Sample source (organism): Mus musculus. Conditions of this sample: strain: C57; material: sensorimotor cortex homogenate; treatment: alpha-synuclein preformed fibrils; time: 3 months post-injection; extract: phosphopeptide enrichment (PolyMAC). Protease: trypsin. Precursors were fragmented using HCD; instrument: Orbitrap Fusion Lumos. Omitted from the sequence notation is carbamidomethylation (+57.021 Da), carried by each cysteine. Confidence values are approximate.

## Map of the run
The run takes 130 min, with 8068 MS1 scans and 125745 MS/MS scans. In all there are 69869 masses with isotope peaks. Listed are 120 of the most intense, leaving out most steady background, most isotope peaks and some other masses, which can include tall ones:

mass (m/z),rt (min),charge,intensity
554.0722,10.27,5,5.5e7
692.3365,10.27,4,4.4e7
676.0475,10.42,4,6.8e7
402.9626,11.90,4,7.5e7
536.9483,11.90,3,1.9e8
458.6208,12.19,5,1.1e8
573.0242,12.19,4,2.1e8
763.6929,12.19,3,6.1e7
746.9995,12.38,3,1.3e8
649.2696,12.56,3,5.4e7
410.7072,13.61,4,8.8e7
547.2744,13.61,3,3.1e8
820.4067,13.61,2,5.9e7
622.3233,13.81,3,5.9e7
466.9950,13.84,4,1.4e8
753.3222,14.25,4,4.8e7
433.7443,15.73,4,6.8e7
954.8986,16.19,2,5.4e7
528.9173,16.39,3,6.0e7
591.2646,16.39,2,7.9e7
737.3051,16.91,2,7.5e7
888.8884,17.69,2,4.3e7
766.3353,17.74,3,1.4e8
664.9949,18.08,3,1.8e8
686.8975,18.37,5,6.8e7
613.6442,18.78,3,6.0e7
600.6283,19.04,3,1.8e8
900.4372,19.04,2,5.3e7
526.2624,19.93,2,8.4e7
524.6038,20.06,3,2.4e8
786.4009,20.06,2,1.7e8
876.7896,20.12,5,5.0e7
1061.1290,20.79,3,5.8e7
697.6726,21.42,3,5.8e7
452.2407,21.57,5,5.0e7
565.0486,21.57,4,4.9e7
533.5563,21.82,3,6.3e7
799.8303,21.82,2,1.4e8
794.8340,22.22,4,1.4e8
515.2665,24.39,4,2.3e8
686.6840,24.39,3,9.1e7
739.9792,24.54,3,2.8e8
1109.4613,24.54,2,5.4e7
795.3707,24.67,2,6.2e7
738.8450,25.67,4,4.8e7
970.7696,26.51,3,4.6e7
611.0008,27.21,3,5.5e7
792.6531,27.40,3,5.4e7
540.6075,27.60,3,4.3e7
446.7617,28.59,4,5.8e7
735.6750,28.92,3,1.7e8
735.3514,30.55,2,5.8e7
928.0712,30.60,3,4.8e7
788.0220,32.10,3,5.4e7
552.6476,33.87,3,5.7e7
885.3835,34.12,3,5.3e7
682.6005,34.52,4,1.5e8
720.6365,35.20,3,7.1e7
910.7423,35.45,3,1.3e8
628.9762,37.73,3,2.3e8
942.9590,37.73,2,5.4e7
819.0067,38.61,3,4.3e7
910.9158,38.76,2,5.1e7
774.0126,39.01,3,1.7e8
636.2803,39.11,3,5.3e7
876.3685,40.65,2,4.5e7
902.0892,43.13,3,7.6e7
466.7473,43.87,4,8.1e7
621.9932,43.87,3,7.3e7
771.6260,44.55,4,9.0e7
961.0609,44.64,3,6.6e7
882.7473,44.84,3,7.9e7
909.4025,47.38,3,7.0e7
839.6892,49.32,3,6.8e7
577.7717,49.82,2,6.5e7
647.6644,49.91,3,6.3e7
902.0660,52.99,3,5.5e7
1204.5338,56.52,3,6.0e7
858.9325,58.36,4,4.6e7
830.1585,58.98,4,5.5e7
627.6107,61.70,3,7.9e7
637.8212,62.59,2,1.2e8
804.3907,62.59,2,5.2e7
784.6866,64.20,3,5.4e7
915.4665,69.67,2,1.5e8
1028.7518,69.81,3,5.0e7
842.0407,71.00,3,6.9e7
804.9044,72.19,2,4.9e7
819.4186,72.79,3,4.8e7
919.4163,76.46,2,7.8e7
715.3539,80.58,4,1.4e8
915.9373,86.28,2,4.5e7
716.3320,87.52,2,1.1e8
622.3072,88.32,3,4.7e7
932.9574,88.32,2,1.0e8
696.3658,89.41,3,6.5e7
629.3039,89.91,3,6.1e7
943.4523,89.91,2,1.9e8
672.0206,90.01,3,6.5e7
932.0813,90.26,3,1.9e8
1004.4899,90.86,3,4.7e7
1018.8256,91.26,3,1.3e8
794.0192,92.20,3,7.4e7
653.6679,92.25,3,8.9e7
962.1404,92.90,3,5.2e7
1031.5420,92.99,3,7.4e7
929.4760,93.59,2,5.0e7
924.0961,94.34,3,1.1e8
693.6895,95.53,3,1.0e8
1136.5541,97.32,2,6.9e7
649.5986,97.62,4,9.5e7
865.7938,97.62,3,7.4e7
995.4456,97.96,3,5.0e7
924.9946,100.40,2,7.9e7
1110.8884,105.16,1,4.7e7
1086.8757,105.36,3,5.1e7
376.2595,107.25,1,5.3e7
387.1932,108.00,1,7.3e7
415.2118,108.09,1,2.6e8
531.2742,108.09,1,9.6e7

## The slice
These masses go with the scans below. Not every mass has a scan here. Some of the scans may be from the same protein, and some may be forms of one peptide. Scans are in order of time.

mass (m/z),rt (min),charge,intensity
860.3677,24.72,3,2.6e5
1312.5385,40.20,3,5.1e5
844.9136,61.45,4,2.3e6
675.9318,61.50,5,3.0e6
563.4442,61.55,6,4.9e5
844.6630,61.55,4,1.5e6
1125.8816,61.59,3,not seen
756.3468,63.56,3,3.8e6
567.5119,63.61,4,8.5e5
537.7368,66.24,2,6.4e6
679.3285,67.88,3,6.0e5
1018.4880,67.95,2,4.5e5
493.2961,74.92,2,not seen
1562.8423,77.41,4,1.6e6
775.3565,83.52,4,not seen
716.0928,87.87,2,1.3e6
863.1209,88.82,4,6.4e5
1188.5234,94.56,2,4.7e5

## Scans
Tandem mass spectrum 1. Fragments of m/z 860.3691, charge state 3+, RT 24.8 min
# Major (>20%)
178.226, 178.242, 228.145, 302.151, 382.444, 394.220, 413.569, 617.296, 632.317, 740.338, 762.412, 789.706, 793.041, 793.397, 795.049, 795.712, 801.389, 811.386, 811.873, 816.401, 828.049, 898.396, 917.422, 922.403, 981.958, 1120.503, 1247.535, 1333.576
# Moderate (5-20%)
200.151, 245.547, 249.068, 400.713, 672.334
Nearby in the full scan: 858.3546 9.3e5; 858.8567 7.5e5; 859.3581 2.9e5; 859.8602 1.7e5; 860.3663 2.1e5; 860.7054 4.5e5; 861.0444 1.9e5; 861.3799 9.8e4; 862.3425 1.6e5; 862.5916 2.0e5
Peak assignments:
  1120.503 y12
  394.220 b4-H3PO4
  1333.576 y15-H3PO4
  228.145 b2
  922.403 y10
  898.396 b8
  617.296 y7
  200.151 a2
  400.713 b8-H3PO4^2
Leading candidate: RAPS[Phospho]PTAHLHSGS[Phospho]PTSSMGSGSPGR - medium, 75%; RAPS[Phospho]PTAHLHS[Phospho]GSPTSSMGSGSPGR - very low, 10%
The peaks do not settle the modification site.

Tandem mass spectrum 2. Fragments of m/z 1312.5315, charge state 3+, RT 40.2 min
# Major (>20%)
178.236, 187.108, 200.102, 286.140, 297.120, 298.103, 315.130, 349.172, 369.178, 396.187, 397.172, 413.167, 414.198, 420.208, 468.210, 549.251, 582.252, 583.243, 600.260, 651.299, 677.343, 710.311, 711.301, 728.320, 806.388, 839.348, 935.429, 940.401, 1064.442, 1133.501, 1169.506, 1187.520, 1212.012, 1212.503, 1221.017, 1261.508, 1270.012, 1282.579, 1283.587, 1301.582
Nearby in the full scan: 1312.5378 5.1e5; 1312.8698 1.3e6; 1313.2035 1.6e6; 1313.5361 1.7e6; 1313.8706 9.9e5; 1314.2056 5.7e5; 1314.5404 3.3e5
Peak assignments:
  315.130 b3
  1301.582 y12-H3PO4
  397.172 b4-NH3
  468.210 b5-NH3
  297.120 b3-H2O
  1283.587 b12-H2O M+1
  200.102 b2
  349.172 y3
  420.208 y4
  839.348 b8-NH3
  298.103 b3-NH3
  940.401 b9-NH3
  1282.579 b12-H2O
  710.311 b7-H2O
  677.343 y6
  414.198 b4
  582.252 b6-H2O
  1169.506 b11-H2O
  1133.501 y10-H3PO4
  600.260 b6
  396.187 b4-H2O
  711.301 b7-NH3
  728.320 b7
  549.251 y5
  286.140 internal ADV
  806.388 y7
  1187.520 b11
  651.299 y12-H3PO4^2
  935.429 y8
Leading candidate: QADVADQQTTELPAENGETENQS[Phospho]PAS[Phospho]EEEKEAKSD - fairly high, 85%; QADVADQQTTELPAENGET[Phospho]ENQSPAS[Phospho]EEEKEAKSD - very low, 5%
The peaks do not settle the modification site.

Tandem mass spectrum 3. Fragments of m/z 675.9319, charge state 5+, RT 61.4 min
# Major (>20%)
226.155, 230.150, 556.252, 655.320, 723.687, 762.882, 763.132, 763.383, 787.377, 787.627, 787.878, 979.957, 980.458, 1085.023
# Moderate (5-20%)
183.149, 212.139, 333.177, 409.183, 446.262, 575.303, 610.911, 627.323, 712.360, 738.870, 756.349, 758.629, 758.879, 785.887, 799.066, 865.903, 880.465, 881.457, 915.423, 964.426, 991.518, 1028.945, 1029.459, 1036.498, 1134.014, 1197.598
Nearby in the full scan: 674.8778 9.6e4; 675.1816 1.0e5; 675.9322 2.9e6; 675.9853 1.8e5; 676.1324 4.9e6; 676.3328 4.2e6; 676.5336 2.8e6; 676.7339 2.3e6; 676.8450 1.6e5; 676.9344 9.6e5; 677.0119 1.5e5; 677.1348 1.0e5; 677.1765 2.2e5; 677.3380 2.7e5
Peak assignments:
  655.320 internal PSSHFV
  1085.023 y18-H3PO4^2
  980.458 y16-H3PO4^2 M+1
  230.150 b2
  556.252 internal PSSHF
  979.957 y16-H3PO4^2
  865.903 y14-H3PO4^2
  212.139 b2-H2O
  1134.014 y18^2
  333.177 y3
  446.262 y4
  1036.498 y17-H3PO4^2
  409.183 internal PSSH
  1197.598 y20-H3PO4^2
  756.349 y18^3
  712.360 y6
  575.303 y5
  991.518 y9-H3PO4
  964.426 y15^2
  1028.945 y16^2
  785.887 y13-H3PO4^2
Leading candidate: TKPSSHFVPKPIEVCMYREPS[Phospho]LHEIGEK - fairly high, 90%

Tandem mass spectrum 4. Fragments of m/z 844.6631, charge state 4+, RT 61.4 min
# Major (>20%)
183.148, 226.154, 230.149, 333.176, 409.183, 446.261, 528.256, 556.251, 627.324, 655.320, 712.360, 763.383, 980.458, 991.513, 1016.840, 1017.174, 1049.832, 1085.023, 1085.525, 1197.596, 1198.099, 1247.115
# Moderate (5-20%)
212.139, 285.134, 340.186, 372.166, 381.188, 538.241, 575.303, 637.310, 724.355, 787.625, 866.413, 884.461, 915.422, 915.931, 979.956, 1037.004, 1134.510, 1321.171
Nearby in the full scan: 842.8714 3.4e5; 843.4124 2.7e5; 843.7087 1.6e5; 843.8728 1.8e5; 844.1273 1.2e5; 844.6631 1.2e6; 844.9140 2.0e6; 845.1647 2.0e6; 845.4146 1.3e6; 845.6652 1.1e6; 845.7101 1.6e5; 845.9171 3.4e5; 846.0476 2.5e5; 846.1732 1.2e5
The same neutral mass as scan 3, at another charge and at about the same time. Shared peaks include that scan's b2, y3, y4, y5 and y6.
Peak assignments:
  1198.099 y20-H3PO4^2 M+1
  655.320 internal PSSHFV
  1085.525 y18-H3PO4^2 M+1
  556.251 internal PSSHF
  1085.023 y18-H3PO4^2
  1197.596 y20-H3PO4^2
  230.149 b2
  446.261 y4
  333.176 y3
  980.458 y16-H3PO4^2 M+1
  409.183 internal PSSH
  991.513 y9-H3PO4
  712.360 y6
  884.461 b8
  979.956 y16-H3PO4^2
  212.139 b2-H2O
  575.303 y5
  340.186 internal PIE
  372.166 internal SHF
Leading candidate: TKPSSHFVPKPIEVCMYREPS[Phospho]LHEIGEK - fairly high, 90%

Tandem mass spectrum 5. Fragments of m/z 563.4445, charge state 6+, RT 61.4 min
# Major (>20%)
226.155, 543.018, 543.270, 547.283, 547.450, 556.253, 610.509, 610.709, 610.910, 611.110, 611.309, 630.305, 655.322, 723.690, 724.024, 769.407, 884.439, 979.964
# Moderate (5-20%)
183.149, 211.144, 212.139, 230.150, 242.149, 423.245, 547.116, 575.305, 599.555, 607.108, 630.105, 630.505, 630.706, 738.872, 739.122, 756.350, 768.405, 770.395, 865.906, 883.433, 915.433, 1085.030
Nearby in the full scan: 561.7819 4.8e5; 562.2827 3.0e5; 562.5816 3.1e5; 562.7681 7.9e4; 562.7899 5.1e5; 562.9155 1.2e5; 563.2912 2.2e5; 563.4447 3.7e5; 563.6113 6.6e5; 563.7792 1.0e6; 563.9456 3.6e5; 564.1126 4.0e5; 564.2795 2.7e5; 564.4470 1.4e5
Same neutral mass as scan 3, at another charge and at about the same time. Shared peaks include that scan's b2, y5 and y18^3.
Peak assignments:
  547.283 p-H3PO4^6 M+1
  547.450 p-H3PO4^6 M+2
  979.964 y16-H3PO4^2
  230.150 b2
  1085.030 y18-H3PO4^2
  915.433 y15-H3PO4^2
  865.906 y14-H3PO4^2
  756.350 y18^3
  547.116 p-H3PO4^6
  575.305 y5
  212.139 b2-H2O
Leading candidate: TKPSSHFVPKPIEVCMYREPS[Phospho]LHEIGEK - low, 60%

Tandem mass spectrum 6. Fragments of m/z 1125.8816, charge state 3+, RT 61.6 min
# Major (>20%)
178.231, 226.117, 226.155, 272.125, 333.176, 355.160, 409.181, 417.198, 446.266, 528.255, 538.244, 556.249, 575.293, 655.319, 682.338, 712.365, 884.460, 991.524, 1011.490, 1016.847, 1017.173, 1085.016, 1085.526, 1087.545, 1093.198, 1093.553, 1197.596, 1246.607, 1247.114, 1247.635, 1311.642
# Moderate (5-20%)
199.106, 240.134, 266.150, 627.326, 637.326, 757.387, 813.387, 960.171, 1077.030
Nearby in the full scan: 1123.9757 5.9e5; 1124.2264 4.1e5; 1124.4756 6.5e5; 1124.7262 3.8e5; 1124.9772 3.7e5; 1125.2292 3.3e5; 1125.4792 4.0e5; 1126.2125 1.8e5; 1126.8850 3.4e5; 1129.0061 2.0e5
The same neutral mass as scan 3, at another charge and at about the same time. The peaks in common include scan 3's y3, y4, y5 and y6.
Peak assignments:
  1197.596 y20-H3PO4^2
  556.249 internal PSSHF
  655.319 internal PSSHFV
  1085.526 y18-H3PO4^2 M+1
  1247.114 y21-H3PO4^2
  991.524 y9-H3PO4
  884.460 b8
  446.266 y4
  1085.016 y18-H3PO4^2
  712.365 y6
  333.176 y3
  575.293 y5
  272.125 internal PSS
  409.181 internal PSSH
  1246.607 y20^2
  199.106 b4-NH3^2
Leading candidate: TKPSSHFVPKPIEVCMYREPS[Phospho]LHEIGEK - fairly high, 90%

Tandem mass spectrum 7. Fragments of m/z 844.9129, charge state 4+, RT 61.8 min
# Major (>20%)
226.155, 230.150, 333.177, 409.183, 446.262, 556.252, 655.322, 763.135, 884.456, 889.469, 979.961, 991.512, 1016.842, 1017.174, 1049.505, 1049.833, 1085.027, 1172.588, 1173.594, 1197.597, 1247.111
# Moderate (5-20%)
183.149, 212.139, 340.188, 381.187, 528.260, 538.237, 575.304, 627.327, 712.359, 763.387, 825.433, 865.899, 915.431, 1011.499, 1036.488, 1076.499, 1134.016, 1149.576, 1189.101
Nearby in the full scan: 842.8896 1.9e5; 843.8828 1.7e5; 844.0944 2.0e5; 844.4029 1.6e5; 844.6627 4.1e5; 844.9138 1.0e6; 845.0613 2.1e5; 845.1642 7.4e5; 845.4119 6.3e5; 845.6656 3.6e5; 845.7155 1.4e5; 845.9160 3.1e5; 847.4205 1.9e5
Peak assignments:
  655.322 internal PSSHFV
  1197.597 y20-H3PO4^2
  1085.027 y18-H3PO4^2
  556.252 internal PSSHF
  226.155 internal KP
  1049.833 y26^3 M+1
  230.150 b2
  446.262 y4
  333.177 y3
  409.183 internal PSSH
  884.456 b8
  979.961 y16-H3PO4^2
  991.512 y9-H3PO4
  1049.505 y26^3
  1134.016 y18^2
  212.139 b2-H2O
  712.359 y6
  865.899 y14-H3PO4^2
  575.304 y5
  915.431 y15-H3PO4^2
  1036.488 y17-H3PO4^2
  340.188 internal PIE
  1076.499 y17-H2O^2
  825.433 y7
Leading candidate: TKPSSHFVPKPIEVCMYREPS[Phospho]LHEIGEK at M+1 - high, 99%

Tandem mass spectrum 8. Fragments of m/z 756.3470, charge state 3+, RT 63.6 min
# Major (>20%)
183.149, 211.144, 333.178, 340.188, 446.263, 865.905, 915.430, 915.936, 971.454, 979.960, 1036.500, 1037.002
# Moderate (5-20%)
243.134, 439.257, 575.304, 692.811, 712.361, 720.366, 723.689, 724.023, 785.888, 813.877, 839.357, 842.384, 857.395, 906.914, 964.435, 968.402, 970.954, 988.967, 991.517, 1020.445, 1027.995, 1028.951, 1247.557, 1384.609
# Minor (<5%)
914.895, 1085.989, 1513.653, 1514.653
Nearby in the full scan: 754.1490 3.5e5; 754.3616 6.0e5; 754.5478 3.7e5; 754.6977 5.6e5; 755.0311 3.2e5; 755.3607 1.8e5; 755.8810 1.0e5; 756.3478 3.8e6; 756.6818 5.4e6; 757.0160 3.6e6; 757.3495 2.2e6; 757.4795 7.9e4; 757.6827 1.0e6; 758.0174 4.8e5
Against scan 6, this peptide measures about 1108.60 Da lighter. Shared peaks include that scan's y3, y4, y5 and y6.
Peak assignments:
  183.149 a2
  979.960 y16-H3PO4^2
  1037.002 y17-H3PO4^2 M+1
  211.144 b2
  340.188 b3
  865.905 y14-H3PO4^2
  1036.500 y17-H3PO4^2
  446.263 y4
  333.178 y3
  724.023 p-H3PO4^3 M+1
  991.517 y9-H3PO4
  575.304 y5
  712.361 y6
  723.689 p-H3PO4^3
  964.435 y15^2
  1020.445 y16-NH3^2
  439.257 b4
  1028.951 y16^2
  720.366 y12-H3PO4^2
  243.134 internal IE
  785.888 y13-H3PO4^2
  914.895 y14^2
Leading candidate: PIEVCMYREPS[Phospho]LHEIGEK - high, 99%

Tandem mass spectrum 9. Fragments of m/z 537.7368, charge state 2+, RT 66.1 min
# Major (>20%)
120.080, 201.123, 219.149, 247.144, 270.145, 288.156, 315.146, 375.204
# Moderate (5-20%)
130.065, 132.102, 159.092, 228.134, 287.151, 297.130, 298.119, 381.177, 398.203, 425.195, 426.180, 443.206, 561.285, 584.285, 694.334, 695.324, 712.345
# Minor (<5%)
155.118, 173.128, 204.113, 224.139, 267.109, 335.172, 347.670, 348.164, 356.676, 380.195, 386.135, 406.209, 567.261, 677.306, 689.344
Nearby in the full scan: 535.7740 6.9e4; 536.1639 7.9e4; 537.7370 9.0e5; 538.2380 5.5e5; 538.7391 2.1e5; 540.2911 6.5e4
Peak assignments:
  219.149 a2
  120.080 imm(F)
  315.146 internal QW
  375.204 b3
  247.144 b2
  288.156 y3-H3PO4
  201.123 y2-H3PO4
  443.206 internal QWQ
  287.151 internal QW-CO
  561.285 b4
  228.134 internal VQ
  132.102 y1
  159.092 imm(W)
  386.135 y3
  689.344 b5
Leading candidate: FVQWQSS[Phospho]I - low, 60%; FVQWQS[Phospho]SI - low, 40%
The peaks do not settle the modification site.

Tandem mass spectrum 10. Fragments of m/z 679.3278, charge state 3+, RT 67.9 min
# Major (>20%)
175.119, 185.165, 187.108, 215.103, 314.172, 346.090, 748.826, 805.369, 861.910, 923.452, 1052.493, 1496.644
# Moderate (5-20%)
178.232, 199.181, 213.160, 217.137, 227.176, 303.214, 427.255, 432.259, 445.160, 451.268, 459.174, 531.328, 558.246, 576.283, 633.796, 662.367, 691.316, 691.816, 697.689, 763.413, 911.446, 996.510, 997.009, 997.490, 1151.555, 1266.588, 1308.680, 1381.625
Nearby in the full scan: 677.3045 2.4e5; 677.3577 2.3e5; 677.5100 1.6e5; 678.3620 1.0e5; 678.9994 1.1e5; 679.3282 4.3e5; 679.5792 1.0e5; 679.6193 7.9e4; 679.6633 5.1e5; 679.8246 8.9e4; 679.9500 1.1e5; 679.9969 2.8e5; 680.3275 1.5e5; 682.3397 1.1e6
Peak assignments:
  187.108 a2
  215.103 b2
  1052.493 y8
  314.172 b3
  805.369 y13^2
  923.452 y7
  748.826 y12^2
  1496.644 y12
  861.910 y14^2
  175.119 y1
  185.165 internal VL-CO
  346.090 internal DDD
  763.413 y6
  199.181 internal LI-CO
  213.160 internal VL
  662.367 y5
  432.259 y3
  1151.555 y9
  303.214 y2
  911.446 y15^2
  1266.588 y10
  691.816 y11^2 M+1
  459.174 internal IDDD
  691.316 y11^2
  427.255 b4
  445.160 internal DDDV
  1381.625 y11
  227.176 internal LI
  633.796 y10^2
  576.283 y9^2
  531.328 y4
Leading candidate: DVVLIDDDVECTMVEKR - high, 99%

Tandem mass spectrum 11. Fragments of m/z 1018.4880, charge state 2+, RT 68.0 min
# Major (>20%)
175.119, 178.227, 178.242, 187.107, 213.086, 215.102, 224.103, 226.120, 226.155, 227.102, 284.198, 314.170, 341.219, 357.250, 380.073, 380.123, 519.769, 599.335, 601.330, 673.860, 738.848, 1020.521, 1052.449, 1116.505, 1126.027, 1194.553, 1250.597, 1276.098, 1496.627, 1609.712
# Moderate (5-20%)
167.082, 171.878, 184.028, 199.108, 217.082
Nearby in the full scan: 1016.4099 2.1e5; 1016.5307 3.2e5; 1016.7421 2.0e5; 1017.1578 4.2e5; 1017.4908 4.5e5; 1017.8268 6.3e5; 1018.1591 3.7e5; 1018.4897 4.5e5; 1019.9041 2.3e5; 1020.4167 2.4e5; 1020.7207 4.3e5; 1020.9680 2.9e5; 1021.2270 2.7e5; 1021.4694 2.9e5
Same neutral mass as scan 10, at another charge and at about the same time. The peaks in common include scan 10's b2, b3, y1 and y12.
Peak assignments:
  175.119 y1
  314.170 b3
  1609.712 y13
  1496.627 y12
  187.107 a2
  215.102 b2
Leading candidate: DVVLIDDDVECTMVEKR - fairly high, 90%

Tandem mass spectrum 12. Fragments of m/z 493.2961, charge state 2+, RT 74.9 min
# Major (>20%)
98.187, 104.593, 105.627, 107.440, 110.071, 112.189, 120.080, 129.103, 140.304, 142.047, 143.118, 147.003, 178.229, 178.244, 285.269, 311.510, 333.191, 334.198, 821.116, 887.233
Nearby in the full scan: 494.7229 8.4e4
Peak assignments:
  333.191 y2
  129.103 y1-H2O
Leading candidate: KKGLEPWK - very low, 25%

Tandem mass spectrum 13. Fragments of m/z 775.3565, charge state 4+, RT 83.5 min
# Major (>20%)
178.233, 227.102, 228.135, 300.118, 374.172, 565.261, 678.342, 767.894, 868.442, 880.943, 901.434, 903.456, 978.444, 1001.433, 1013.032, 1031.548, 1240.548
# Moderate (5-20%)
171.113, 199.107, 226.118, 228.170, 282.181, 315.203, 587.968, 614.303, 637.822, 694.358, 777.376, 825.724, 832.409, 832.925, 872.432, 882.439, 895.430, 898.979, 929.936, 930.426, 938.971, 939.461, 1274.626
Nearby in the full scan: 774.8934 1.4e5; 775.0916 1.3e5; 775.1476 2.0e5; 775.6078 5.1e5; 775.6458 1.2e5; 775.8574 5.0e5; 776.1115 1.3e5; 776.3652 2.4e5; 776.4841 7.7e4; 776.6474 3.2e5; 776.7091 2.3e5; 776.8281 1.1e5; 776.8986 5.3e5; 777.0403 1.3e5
Peak assignments:
  903.456 y8-H3PO4
  880.943 y15-H3PO4^2
  227.102 internal PE
  767.894 y13-H3PO4^2
  1240.548 b11
  374.172 internal PEF
  678.342 y6-H3PO4
  978.444 b9
  1001.433 y8
  1031.548 y9-H3PO4
  300.118 internal PSD
  228.135 internal LN
  565.261 y9^2
  228.170 b2
  637.822 y11-H3PO4^2
  832.409 y14-H3PO4^2
  1274.626 y11-H3PO4
  199.107 internal PE-CO
  777.376 b7
  929.936 y15^2
  226.118 internal PQ
  614.303 b6
  694.358 y12-H3PO4^2
  315.203 b3
Leading candidate: VKSPSDYSNFDPEFLNEKPQLSFS[Phospho]DK - low, 50%; VKSPSDYSNFDPEFLNEKPQLS[Phospho]FSDK - low, 50%
The peaks do not settle the modification site.

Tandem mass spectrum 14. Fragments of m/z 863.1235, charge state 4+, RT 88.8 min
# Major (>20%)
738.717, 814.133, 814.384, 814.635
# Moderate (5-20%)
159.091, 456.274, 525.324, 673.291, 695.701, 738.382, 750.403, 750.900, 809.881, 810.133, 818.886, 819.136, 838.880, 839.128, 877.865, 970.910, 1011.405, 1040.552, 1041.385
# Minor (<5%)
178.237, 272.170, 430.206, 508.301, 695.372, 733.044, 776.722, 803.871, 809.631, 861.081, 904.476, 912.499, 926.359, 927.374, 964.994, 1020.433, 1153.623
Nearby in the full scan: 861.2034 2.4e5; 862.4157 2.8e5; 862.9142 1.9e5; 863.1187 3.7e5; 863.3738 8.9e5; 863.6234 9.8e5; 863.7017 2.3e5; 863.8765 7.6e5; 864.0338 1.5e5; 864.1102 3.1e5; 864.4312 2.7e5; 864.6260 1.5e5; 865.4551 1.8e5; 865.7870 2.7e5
Peak assignments:
  738.717 y19^3 M+1
  738.382 y19^3
  750.900 y13^2 M+1
  673.291 b6
  750.403 y13^2
  525.324 y4
  695.701 y18^3 M+1
  159.091 imm(W)
  456.274 y8^2
  776.722 y20^3
  508.301 y4-NH3
  272.170 y2
  695.372 y18^3
  430.206 b4
Leading candidate: ASRDQDS[Phospho]S[Phospho]DDERALEDWVSSETTALPRPR - medium, 70%

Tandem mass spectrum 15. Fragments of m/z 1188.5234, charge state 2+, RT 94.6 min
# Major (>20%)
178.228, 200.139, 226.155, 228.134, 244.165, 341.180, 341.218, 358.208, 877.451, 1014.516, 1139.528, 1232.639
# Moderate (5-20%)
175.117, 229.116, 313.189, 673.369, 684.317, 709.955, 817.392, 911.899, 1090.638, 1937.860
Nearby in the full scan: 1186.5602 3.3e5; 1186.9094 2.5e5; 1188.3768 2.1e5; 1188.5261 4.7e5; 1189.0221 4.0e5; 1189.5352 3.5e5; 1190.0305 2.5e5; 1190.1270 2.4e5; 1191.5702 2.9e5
Peak assignments:
  244.165 y2
  200.139 a2
  228.134 b2
  877.451 y8-H3PO4
  358.208 y3
  341.218 b3
  1139.528 p-H3PO4^2
  1014.516 y9-H3PO4
  226.155 y2-H2O
  1232.639 y11-H3PO4
  341.180 y3-NH3
  1937.860 y17-H3PO4
  911.899 y16-H3PO4^2
  673.369 y6-H3PO4
Leading candidate: NLIDSMDQEAFHGFS[Phospho]FVNPK - fairly high, 90%

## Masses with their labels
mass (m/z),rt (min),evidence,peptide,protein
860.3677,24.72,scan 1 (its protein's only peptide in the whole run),RAPS[Phospho]PTAHLHSGS[Phospho]PTSSMGSGSPGR (site uncertain),Rimbp2 (rests on one peptide)
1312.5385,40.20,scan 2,QADVADQQTTELPAENGETENQS[Phospho]PAS[Phospho]EEEKEAKSD (site uncertain),Hmgn1
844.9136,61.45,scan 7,TKPSSHFVPKPIEVCMYREPS[Phospho]LHEIGEK at M+1,Fgf12
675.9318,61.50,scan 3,TKPSSHFVPKPIEVCMYREPS[Phospho]LHEIGEK,Fgf12
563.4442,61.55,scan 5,TKPSSHFVPKPIEVCMYREPS[Phospho]LHEIGEK (uncertain),"Fgf12, if the peptide is right"
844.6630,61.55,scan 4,TKPSSHFVPKPIEVCMYREPS[Phospho]LHEIGEK,Fgf12
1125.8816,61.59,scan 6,TKPSSHFVPKPIEVCMYREPS[Phospho]LHEIGEK,Fgf12
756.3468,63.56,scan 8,PIEVCMYREPS[Phospho]LHEIGEK,Fgf12
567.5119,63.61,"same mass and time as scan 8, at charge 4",PIEVCMYREPS[Phospho]LHEIGEK,Fgf12
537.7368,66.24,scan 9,FVQWQSS[Phospho]I (site uncertain),Ttyh1
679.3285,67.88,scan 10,DVVLIDDDVECTMVEKR,Prkcd
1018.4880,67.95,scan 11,DVVLIDDDVECTMVEKR,Prkcd
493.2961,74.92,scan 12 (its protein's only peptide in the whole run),KKGLEPWK (only a guess),"Ccdc191, if the peptide is right (rests on one peptide)"
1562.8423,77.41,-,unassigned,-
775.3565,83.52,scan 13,VKSPSDYSNFDPEFLNEKPQLSFS[Phospho]DK (site uncertain),Prkcd
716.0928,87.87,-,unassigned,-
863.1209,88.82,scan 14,ASRDQDS[Phospho]S[Phospho]DDERALEDWVSSETTALPRPR (uncertain),"Dcaf8, if the peptide is right"
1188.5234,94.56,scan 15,NLIDSMDQEAFHGFS[Phospho]FVNPK,Prkcd

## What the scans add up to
- Scans 3, 4, 6, 7 and 8: 2 peptides of Fibroblast growth factor 12 (Fgf12, P61329). These scans cover residues 192-219 of its 243 residues. Scan 5 may belong here too.
- Scans 10, 11, 13 and 15: 3 peptides of Protein kinase C delta type (Prkcd, P28867). These scans cover residues 381-397 and 622-667 of its 674 residues.